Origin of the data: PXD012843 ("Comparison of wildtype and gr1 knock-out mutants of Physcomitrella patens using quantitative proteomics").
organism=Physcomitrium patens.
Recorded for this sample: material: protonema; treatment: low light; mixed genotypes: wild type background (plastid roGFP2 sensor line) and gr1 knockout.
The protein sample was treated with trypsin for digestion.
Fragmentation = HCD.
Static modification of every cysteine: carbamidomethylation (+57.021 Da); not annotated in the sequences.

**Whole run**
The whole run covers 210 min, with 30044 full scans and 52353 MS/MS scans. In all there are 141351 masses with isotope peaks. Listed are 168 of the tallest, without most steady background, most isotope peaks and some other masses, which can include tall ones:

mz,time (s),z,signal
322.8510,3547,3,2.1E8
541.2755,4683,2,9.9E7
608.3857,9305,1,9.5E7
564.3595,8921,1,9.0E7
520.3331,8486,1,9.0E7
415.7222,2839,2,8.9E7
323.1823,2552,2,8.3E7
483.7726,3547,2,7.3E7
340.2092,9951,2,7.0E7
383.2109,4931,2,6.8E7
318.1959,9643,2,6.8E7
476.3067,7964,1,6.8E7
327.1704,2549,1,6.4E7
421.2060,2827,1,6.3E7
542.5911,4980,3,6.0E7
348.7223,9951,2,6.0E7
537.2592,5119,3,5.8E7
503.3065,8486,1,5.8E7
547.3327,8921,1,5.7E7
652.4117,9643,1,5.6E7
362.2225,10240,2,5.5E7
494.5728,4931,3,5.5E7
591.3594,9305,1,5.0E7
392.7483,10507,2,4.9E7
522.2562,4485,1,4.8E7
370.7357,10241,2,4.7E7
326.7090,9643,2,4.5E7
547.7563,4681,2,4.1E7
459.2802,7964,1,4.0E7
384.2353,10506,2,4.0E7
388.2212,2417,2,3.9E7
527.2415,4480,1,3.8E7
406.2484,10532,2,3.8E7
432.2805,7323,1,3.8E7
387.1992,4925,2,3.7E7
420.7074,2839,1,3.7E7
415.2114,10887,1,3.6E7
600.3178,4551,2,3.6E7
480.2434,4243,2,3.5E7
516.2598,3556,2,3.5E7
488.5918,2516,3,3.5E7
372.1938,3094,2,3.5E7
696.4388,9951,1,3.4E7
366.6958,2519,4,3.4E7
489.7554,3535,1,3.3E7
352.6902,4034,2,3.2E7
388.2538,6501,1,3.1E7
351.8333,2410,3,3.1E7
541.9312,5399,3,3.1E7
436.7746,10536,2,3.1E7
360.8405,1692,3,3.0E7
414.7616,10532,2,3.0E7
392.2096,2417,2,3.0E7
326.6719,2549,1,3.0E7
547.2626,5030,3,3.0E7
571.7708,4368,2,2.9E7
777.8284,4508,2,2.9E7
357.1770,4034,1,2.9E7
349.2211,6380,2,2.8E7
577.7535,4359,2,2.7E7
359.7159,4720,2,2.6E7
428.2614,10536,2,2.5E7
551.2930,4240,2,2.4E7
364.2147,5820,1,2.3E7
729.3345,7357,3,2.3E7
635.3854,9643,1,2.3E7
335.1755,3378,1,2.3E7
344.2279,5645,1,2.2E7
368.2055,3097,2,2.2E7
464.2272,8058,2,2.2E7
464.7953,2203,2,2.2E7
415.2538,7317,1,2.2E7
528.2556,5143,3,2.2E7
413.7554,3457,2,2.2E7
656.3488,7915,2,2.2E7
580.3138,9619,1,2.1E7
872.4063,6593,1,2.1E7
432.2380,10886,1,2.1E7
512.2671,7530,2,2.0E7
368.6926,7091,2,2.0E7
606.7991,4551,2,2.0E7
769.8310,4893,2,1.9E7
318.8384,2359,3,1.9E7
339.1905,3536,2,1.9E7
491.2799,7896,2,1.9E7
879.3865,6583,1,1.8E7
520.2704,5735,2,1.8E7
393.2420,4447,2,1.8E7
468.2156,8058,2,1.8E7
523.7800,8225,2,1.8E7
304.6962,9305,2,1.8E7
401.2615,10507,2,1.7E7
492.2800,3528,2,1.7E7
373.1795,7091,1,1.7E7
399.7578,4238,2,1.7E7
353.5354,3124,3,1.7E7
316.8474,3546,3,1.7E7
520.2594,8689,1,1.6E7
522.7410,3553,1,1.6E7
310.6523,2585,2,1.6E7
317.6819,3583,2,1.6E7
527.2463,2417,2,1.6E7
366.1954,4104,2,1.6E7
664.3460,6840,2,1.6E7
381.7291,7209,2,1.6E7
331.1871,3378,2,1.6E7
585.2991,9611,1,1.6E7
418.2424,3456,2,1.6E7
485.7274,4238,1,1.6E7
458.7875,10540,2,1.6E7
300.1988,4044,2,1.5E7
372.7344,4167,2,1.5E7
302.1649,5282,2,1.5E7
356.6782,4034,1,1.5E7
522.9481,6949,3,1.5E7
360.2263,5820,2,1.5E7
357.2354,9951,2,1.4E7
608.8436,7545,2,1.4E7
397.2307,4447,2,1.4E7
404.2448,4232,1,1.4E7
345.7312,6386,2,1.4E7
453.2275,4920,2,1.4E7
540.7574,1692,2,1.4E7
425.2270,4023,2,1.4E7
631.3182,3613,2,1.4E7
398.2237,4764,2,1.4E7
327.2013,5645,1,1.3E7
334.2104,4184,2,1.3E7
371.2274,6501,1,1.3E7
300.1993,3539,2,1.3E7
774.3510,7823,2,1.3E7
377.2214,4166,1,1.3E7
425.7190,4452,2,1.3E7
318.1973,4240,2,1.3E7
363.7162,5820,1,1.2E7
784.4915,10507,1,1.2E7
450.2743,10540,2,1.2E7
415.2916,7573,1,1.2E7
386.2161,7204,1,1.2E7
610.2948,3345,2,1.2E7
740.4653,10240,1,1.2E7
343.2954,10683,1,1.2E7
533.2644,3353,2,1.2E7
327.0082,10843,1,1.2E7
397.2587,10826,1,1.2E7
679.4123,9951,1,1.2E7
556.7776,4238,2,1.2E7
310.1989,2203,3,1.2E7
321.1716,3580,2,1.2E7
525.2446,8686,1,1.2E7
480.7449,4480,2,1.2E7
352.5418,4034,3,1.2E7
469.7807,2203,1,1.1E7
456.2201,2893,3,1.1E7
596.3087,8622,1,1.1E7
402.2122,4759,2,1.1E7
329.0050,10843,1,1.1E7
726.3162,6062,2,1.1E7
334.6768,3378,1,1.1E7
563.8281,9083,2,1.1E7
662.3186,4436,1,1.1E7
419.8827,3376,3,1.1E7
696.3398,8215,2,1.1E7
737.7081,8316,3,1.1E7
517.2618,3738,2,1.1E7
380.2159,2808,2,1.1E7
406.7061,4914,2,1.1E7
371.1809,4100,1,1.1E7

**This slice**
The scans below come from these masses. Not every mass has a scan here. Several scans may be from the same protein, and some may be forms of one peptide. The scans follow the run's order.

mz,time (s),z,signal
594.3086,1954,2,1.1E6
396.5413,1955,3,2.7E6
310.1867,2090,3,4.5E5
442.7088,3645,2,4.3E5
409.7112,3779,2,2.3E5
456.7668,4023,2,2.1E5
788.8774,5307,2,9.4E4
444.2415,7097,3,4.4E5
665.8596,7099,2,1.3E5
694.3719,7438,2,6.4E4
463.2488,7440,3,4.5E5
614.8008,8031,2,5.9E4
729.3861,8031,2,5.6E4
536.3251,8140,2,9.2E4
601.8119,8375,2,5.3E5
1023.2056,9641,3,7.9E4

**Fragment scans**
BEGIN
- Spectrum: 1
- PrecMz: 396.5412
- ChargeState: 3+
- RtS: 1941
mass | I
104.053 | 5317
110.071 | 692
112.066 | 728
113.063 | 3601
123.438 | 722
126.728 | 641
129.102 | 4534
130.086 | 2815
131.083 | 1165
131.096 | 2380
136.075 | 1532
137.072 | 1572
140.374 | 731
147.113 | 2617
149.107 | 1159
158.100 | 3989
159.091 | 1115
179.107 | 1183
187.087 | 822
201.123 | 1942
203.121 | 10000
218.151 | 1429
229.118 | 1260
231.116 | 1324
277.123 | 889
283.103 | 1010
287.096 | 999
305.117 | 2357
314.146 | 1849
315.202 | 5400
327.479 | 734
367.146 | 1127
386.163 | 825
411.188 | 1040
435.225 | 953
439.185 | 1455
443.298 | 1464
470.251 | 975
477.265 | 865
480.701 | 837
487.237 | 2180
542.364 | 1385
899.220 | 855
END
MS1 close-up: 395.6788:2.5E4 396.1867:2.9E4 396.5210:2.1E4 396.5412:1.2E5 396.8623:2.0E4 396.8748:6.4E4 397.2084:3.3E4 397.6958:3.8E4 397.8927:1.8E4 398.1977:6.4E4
Candidate sequences:
  MVEGNDVKPAK - very strong, 99%
Protein: Uncharacterized protein (LOC112276417, A9SPH7)
Interpreted peaks: y1 = 147.113, y2 = 218.151, y3 = 315.202, y4 = 443.298, y5 = 542.364, b2 = 231.116, y1-18 = 129.102, y1-17 = 130.086, y2-17 = 201.123, y9-18^2 = 470.251, a2 = 203.121, int(VE) = 229.118, int(GND) = 287.096, imm(M) = 104.053

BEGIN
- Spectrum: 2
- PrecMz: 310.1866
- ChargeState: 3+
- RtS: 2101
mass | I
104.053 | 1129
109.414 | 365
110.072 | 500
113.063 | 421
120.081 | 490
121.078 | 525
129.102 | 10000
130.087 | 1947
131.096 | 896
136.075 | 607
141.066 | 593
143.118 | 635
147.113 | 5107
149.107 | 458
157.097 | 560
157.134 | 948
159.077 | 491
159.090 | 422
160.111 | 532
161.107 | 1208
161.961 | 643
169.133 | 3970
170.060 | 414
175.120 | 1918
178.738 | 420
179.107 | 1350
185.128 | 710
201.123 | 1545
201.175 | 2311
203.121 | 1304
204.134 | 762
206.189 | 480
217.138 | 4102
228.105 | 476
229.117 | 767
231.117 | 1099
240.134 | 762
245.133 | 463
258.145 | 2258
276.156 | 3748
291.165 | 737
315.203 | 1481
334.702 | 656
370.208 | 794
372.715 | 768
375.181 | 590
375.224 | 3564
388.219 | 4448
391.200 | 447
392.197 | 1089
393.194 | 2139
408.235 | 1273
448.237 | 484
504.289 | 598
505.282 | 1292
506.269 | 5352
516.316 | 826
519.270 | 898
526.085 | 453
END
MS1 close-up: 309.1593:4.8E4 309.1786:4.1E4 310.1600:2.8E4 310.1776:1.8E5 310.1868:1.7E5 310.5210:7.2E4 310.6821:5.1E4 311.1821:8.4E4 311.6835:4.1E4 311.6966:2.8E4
Candidate sequences:
  IADLKPSGK - very strong, 99%
Protein: dihydroxy-acid dehydratase (LOC112288744, A0A2K1JV99)
Interpreted peaks: y1 = 147.113, y2 = 204.134, y3 = 291.165, y4 = 388.219, y5 = 516.316, y6^2 = 315.203, y7^2 = 372.715, y8^2 = 408.235, b2 = 185.128, y1-18 = 129.102, y1-17 = 130.087, y4-18 = 370.208, a2 = 157.134

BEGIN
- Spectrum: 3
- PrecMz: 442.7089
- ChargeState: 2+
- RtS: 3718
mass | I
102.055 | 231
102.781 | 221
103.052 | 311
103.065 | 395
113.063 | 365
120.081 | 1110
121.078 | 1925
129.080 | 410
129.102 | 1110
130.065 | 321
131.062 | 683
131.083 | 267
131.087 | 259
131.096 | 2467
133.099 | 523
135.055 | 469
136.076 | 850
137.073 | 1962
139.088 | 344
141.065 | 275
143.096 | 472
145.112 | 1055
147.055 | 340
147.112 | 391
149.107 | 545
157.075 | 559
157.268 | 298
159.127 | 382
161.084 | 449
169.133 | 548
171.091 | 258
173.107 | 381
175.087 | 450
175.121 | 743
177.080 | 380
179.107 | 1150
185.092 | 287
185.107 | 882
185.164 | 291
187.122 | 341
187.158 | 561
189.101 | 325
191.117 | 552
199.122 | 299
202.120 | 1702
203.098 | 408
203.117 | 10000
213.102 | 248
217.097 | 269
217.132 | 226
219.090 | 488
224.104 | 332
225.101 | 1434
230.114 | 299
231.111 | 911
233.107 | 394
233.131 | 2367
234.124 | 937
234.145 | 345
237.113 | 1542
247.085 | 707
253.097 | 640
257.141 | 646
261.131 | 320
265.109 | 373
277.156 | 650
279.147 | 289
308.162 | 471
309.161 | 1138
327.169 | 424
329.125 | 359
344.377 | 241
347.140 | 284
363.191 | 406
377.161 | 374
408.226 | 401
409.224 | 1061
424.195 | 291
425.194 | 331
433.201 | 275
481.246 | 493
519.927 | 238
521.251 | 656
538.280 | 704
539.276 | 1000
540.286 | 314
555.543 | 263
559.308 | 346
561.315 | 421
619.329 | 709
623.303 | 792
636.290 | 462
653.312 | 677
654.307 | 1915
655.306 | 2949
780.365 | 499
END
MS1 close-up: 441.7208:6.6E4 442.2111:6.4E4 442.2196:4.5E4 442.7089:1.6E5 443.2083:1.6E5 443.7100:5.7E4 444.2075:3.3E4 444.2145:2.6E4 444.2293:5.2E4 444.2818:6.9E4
Candidate sequences: no peptide assigned

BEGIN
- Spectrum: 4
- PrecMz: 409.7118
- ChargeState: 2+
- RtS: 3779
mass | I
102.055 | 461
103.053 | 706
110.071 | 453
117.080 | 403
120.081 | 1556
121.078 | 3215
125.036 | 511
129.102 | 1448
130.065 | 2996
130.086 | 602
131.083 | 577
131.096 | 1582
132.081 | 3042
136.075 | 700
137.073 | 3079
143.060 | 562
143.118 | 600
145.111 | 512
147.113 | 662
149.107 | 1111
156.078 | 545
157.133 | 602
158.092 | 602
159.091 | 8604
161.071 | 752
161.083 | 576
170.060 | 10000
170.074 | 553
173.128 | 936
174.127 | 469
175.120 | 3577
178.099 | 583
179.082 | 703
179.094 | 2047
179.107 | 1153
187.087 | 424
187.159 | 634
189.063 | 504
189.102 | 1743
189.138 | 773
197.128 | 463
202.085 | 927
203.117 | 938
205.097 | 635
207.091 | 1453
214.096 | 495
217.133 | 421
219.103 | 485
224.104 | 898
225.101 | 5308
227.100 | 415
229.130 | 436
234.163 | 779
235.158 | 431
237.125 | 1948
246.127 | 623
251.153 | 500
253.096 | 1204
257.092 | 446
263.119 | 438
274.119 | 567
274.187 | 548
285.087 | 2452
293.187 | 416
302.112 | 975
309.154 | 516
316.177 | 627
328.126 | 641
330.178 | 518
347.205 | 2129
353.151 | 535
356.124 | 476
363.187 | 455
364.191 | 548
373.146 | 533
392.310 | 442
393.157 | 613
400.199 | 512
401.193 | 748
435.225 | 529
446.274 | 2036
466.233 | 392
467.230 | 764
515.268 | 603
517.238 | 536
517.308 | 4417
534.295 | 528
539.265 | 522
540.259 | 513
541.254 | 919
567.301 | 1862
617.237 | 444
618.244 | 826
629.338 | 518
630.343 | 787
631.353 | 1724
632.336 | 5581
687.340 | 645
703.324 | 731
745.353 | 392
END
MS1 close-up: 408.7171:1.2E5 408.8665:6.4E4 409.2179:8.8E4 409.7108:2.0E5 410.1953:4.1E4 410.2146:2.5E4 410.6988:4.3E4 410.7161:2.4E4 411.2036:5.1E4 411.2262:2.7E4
Candidate sequences:
  WDAVTAR - very strong, 98%
Protein: Maltose excess protein 1-like, chloroplastic (LOC112283555, A0A2K1KG93)
Interpreted peaks: y1 = 175.120, y3 = 347.205, y4 = 446.274, y5 = 517.308, y6 = 632.336, b2 = 302.112, b3 = 373.146, y1-17 = 158.092, y2-17 = 229.130, y3-17 = 330.178, a2 = 274.119, precursor-17^2 = 401.193, imm(W) = 159.091

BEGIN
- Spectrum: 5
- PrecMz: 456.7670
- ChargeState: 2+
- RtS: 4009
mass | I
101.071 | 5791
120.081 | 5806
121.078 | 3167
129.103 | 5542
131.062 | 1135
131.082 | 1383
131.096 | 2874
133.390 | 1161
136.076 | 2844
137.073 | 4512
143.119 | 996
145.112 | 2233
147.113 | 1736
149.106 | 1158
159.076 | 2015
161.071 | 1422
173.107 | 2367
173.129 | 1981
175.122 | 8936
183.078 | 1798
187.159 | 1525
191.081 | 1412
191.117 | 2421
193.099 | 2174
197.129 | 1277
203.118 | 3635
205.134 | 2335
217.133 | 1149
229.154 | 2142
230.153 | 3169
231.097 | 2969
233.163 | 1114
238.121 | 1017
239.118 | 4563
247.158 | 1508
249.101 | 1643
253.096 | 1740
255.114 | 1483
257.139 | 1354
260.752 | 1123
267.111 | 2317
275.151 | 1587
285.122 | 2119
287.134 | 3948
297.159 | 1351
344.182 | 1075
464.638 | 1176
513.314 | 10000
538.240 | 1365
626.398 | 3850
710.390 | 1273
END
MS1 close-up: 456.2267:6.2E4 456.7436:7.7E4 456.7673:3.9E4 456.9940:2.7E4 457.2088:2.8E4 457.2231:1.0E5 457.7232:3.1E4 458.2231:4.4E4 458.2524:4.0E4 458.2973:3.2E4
Candidate sequences:
  TGQLPLQR - weak, 50%
Protein: 4-hydroxy-3-methylbut-2-en-1-yl diphosphate synthase (ferredoxin), chloroplastic (LOC112296118, A0A2K1IYN5), if the peptide is right
Interpreted peaks: y1 = 175.122, y4 = 513.314, y5 = 626.398, b2 = 159.076, b3 = 287.134, a2 = 131.082, imm(Q) = 101.071

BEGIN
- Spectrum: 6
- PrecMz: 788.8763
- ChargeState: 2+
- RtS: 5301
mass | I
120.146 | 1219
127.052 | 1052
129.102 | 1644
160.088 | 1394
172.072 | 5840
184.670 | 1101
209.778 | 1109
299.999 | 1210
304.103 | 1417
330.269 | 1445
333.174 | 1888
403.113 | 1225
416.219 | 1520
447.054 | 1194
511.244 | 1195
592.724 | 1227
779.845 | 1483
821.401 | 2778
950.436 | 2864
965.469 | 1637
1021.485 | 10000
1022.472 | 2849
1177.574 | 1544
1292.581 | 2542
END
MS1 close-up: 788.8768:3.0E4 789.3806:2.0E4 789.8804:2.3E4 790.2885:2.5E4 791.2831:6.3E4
Candidate sequences:
  GNLDGVAESSNSLGEK - strong, 90%
Protein: Adenosine 5' phosphosulfate reductase (apr, Q8L5D4)
Interpreted peaks: y3 = 333.174, y8 = 821.401, y9 = 950.436, y10 = 1021.485, y10^2 = 511.244, y12 = 1177.574, y13 = 1292.581, b2 = 172.072, y1-18 = 129.102

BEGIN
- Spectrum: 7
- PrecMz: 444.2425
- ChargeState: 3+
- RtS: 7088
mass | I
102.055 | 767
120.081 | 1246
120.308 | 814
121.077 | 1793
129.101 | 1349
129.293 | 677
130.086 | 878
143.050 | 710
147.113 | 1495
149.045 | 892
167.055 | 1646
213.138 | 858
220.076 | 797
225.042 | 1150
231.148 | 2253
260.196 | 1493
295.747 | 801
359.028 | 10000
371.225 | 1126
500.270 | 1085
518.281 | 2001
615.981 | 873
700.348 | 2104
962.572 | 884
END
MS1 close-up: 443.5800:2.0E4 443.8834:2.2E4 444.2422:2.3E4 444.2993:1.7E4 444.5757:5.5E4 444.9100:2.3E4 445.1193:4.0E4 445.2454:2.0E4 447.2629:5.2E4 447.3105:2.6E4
Candidate sequences:
  KELVDDIEELK - very strong, 99%
Protein: Cyanobacterial aminoacyl-tRNA synthetase CAAD domain-containing protein (LOC112286070, A0A2K1K7R8)
Interpreted peaks: y1 = 147.113, y2 = 260.196, y4 = 518.281, b3 = 371.225, b6 = 700.348, y1-18 = 129.101, y1-17 = 130.086, y4-18 = 500.270, imm(E) = 102.055

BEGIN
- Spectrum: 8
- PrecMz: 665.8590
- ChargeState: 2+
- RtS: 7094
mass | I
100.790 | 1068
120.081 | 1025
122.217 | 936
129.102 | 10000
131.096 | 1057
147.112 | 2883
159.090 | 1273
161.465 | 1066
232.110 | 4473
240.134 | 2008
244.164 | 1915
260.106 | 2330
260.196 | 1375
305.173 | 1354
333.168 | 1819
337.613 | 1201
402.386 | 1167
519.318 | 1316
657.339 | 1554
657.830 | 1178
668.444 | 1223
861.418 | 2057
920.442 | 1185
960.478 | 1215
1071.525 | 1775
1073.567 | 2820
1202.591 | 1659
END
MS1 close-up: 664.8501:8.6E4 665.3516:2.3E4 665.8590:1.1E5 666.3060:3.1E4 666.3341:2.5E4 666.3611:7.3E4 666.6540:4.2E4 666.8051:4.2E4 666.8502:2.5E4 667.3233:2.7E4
Candidate sequences:
  KELVDDIEELK - very strong, 99%
Protein: Cyanobacterial aminoacyl-tRNA synthetase CAAD domain-containing protein (LOC112286070, A0A2K1K7R8)
Interpreted peaks: y1 = 147.112, y2 = 260.196, y7 = 861.418, y8 = 960.478, y9 = 1073.567, y10 = 1202.591, b9 = 1071.525, y1-18 = 129.102, b2-18 = 240.134, precursor-17^2 = 657.339

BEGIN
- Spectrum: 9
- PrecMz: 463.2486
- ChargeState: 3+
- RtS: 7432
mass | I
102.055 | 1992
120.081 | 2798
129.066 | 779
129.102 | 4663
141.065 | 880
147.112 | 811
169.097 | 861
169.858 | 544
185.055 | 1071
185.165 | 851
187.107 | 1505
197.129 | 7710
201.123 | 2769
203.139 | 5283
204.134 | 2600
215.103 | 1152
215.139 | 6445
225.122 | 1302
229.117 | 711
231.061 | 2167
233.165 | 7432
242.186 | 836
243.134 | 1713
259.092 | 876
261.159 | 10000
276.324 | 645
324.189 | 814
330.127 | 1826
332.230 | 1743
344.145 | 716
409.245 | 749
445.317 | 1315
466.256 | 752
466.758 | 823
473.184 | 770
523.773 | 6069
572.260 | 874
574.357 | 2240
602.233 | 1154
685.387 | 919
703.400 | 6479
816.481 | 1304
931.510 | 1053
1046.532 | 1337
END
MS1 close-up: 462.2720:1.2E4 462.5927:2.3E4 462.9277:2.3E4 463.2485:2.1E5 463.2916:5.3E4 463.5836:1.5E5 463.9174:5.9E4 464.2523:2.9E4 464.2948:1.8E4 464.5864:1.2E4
Candidate sequences:
  ELVDDIEELKGK - very strong, 99%
Protein: Cyanobacterial aminoacyl-tRNA synthetase CAAD domain-containing protein (LOC112286070, A0A2K1K7R8)
Interpreted peaks: y1 = 147.112, y2 = 204.134, y3 = 332.230, y4 = 445.317, y5 = 574.357, y6 = 703.400, y7 = 816.481, y8 = 931.510, y8^2 = 466.256, y9 = 1046.532, y9^2 = 523.773, b2 = 243.134, b5 = 572.260, y1-18 = 129.102, y2-17 = 187.107, y6-18 = 685.387, b2-18 = 225.122, b3-18 = 324.189, a1 = 102.055, a2 = 215.139, int(DI-28) = 201.123, int(VD) = 215.103, int(DI) = 229.117, int(DD) = 231.061, int(LK) = 242.186, int(EE) = 259.092, int(VDD) = 330.127, int(DDI) = 344.145, int(DDIE) = 473.184, y8^2 M+1 = 466.758

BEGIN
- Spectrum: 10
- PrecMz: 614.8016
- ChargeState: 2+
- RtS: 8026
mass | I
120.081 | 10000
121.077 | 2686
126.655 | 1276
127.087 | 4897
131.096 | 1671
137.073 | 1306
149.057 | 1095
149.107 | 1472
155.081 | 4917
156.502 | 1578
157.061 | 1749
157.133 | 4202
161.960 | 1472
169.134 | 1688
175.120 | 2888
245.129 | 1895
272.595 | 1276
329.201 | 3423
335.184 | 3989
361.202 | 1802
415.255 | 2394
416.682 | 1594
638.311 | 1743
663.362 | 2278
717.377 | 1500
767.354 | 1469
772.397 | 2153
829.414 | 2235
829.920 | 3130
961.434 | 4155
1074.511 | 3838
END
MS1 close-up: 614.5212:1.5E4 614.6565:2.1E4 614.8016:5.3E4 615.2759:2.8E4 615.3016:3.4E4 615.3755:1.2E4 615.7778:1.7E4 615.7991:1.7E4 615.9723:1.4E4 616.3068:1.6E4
Candidate sequences:
  GPLDEDQIWR - very strong, 99%
Protein: Transmembrane protein 256 homolog (LOC112283845, A9RKB5)
Interpreted peaks: y1 = 175.120, y2 = 361.202, y5 = 717.377, y7 = 961.434, y8 = 1074.511, b2 = 155.081, b2-18 = 137.073, a2 = 127.087

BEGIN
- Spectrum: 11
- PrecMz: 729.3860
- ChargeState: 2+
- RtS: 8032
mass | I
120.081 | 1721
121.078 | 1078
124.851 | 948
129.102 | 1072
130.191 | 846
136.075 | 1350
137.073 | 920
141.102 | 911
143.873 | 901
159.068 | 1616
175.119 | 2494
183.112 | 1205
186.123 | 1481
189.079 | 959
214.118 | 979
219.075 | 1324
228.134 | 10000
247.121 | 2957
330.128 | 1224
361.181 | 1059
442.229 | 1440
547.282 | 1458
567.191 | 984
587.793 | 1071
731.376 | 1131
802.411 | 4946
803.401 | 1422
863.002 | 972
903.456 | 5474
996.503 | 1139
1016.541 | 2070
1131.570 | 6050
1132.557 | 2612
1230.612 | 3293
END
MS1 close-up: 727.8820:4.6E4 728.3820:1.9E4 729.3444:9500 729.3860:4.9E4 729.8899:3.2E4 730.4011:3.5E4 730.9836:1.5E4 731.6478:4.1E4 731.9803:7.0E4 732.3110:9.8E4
Candidate sequences:
  INVDLTAQELADR - very strong, 99%
Protein: dihydroxy-acid dehydratase (LOC112288744, A0A2K1JV99)
Interpreted peaks: y1 = 175.119, y3 = 361.181, y6 = 731.376, y7 = 802.411, y8 = 903.456, y9 = 1016.541, y10 = 1131.570, b2 = 228.134, b4 = 442.229, int(NV-28) = 186.123, int(NV) = 214.118

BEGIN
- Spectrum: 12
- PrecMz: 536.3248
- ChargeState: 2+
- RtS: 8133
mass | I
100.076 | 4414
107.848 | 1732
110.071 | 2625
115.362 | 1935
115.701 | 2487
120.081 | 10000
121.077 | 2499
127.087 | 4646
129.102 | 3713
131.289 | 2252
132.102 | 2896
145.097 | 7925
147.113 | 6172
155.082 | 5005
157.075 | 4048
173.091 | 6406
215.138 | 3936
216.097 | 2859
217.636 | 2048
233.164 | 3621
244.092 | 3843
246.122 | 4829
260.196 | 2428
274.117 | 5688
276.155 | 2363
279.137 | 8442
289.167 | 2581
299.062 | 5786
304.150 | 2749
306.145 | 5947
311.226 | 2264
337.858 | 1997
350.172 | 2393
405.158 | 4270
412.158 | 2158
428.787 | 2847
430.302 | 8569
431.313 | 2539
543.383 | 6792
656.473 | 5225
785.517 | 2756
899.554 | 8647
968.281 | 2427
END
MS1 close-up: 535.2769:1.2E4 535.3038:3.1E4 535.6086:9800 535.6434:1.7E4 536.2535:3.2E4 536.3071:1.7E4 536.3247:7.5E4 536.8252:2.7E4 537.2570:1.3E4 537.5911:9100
Candidate sequences:
  ATNELIGLIK - very strong, 99%
Protein: 4-hydroxy-3-methylbut-2-en-1-yl diphosphate synthase (ferredoxin), chloroplastic (LOC112296118, A0A2K1IYN5)
Interpreted peaks: y1 = 147.113, y2 = 260.196, y4 = 430.302, y5 = 543.383, y6 = 656.473, y7 = 785.517, y8 = 899.554, b2 = 173.091, y1-18 = 129.102, b2-18 = 155.082, a2 = 145.097

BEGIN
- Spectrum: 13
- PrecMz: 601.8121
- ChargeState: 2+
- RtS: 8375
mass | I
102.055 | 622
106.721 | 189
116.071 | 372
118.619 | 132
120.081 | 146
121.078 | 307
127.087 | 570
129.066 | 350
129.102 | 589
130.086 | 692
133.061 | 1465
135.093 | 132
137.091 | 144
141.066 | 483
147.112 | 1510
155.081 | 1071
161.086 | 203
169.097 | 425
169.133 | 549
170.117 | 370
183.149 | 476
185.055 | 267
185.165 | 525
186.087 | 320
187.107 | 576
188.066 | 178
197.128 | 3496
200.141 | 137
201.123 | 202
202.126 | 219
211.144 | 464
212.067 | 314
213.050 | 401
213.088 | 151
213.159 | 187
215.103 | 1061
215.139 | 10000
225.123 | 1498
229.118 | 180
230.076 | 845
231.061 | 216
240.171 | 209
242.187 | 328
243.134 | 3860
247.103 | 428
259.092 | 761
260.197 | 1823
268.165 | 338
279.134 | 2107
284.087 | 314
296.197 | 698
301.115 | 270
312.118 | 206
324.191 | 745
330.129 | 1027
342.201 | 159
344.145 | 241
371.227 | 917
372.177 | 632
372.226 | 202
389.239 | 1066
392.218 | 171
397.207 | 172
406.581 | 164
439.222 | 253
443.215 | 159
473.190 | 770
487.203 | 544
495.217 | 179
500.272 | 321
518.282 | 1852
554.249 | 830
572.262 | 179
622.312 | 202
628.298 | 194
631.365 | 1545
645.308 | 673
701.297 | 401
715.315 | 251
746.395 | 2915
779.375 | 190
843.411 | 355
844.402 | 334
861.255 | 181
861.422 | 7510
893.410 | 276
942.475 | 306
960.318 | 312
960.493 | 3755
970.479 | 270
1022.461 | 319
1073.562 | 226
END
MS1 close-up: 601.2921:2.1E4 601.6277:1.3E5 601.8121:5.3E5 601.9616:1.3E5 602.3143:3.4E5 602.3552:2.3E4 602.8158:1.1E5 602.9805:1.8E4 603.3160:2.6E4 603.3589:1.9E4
Compared with scan 8, this peptide measures about 128.09 Da lighter. Shared peaks include that scan's y1, y2, y7, y8 and y9.
Candidate sequences:
  ELVDDIEELK - very strong, 99%
Protein: Cyanobacterial aminoacyl-tRNA synthetase CAAD domain-containing protein (LOC112286070, A0A2K1K7R8)
Interpreted peaks: y1 = 147.112, y2 = 260.197, y3 = 389.239, y4 = 518.282, y5 = 631.365, y6 = 746.395, y7 = 861.422, y8 = 960.493, y9 = 1073.562, b2 = 243.134, b3 = 342.201, b5 = 572.262, y1-18 = 129.102, y1-17 = 130.086, y2-18 = 242.187, y3-18 = 371.227, y4-18 = 500.272, y7-18 = 843.411, y7-17 = 844.402, y8-18 = 942.475, b2-18 = 225.123, b3-18 = 324.191, b4-18 = 439.222, b5-18 = 554.249, a1 = 102.055, a2 = 215.139, int(LV-28) = 185.165, int(VD-28) = 187.107, int(DI-28) = 201.123, int(LV) = 213.159, int(VD) = 215.103, int(DI) = 229.118, int(DD) = 231.061, int(EE) = 259.092, int(VDD) = 330.129, int(DDI) = 344.145, int(IEE) = 372.177, int(LVDD) = 443.215, int(DDIE) = 473.190, int(DIEE) = 487.203

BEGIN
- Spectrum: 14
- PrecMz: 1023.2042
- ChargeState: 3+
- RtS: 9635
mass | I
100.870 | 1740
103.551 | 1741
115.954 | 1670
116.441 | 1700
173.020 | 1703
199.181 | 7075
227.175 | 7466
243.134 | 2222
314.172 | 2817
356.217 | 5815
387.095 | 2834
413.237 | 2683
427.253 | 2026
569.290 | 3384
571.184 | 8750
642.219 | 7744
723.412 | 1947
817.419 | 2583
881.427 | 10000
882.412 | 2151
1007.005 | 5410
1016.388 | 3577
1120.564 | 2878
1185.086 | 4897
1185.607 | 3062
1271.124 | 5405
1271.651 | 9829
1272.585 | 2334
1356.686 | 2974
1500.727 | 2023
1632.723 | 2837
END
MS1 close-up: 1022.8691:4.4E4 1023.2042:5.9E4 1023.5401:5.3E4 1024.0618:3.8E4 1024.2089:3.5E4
Candidate sequences:
  ILEAVTAENLPVLATDEKYNEAIYSTAK at M+1 - strong, 90%
Protein: TPM domain-containing protein (LOC112284869, A0A2K1KAS2)
Interpreted peaks: y5 = 569.290, y18^2 = 1007.005, y20^2 = 1120.564, y21^2 = 1185.086, y23^2 = 1271.124, b2 = 227.175, b3 = 356.217, b4 = 427.253, a2 = 199.181, int(LEA) = 314.172, int(LEAV) = 413.237

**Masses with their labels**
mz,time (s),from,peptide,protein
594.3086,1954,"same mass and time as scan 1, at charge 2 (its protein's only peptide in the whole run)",MVEGNDVKPAK,Uncharacterized protein (A9SPH7) (rests on one peptide)
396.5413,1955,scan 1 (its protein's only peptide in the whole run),MVEGNDVKPAK,Uncharacterized protein (A9SPH7) (rests on one peptide)
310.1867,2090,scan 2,IADLKPSGK,dihydroxy-acid dehydratase (A0A2K1JV99)
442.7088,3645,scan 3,no label,-
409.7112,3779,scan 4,WDAVTAR,"Maltose excess protein 1-like, chloroplastic (A0A2K1KG93)"
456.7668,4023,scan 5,TGQLPLQR (only a guess),"4-hydroxy-3-methylbut-2-en-1-yl diphosphate synthase (ferredoxin), chloroplastic (A0A2K1IYN5), if the peptide is right"
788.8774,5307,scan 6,GNLDGVAESSNSLGEK,apr
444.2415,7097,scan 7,KELVDDIEELK,Cyanobacterial aminoacyl-tRNA synthetase CAAD domain-containing protein (A0A2K1K7R8)
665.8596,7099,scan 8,KELVDDIEELK,Cyanobacterial aminoacyl-tRNA synthetase CAAD domain-containing protein (A0A2K1K7R8)
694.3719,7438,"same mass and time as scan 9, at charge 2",ELVDDIEELKGK,Cyanobacterial aminoacyl-tRNA synthetase CAAD domain-containing protein (A0A2K1K7R8)
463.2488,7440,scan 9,ELVDDIEELKGK,Cyanobacterial aminoacyl-tRNA synthetase CAAD domain-containing protein (A0A2K1K7R8)
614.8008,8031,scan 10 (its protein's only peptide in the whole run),GPLDEDQIWR,Transmembrane protein 256 homolog (A9RKB5) (rests on one peptide)
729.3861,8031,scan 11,INVDLTAQELADR,dihydroxy-acid dehydratase (A0A2K1JV99)
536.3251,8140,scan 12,ATNELIGLIK,"4-hydroxy-3-methylbut-2-en-1-yl diphosphate synthase (ferredoxin), chloroplastic (A0A2K1IYN5)"
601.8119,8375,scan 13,ELVDDIEELK,Cyanobacterial aminoacyl-tRNA synthetase CAAD domain-containing protein (A0A2K1K7R8)
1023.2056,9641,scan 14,ILEAVTAENLPVLATDEKYNEAIYSTAK at M+1,TPM domain-containing protein (A0A2K1KAS2)

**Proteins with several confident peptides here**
- Scans 2 and 11: 2 peptides of dihydroxy-acid dehydratase (LOC112288744, A0A2K1JV99). These scans cover residues 388-396 and 596-608 of its 642 residues.
- Scans 7, 8, 9 and 13: 3 peptides of Cyanobacterial aminoacyl-tRNA synthetase CAAD domain-containing protein (LOC112286070, A0A2K1K7R8). These scans cover residues 151-163 of its 174 residues.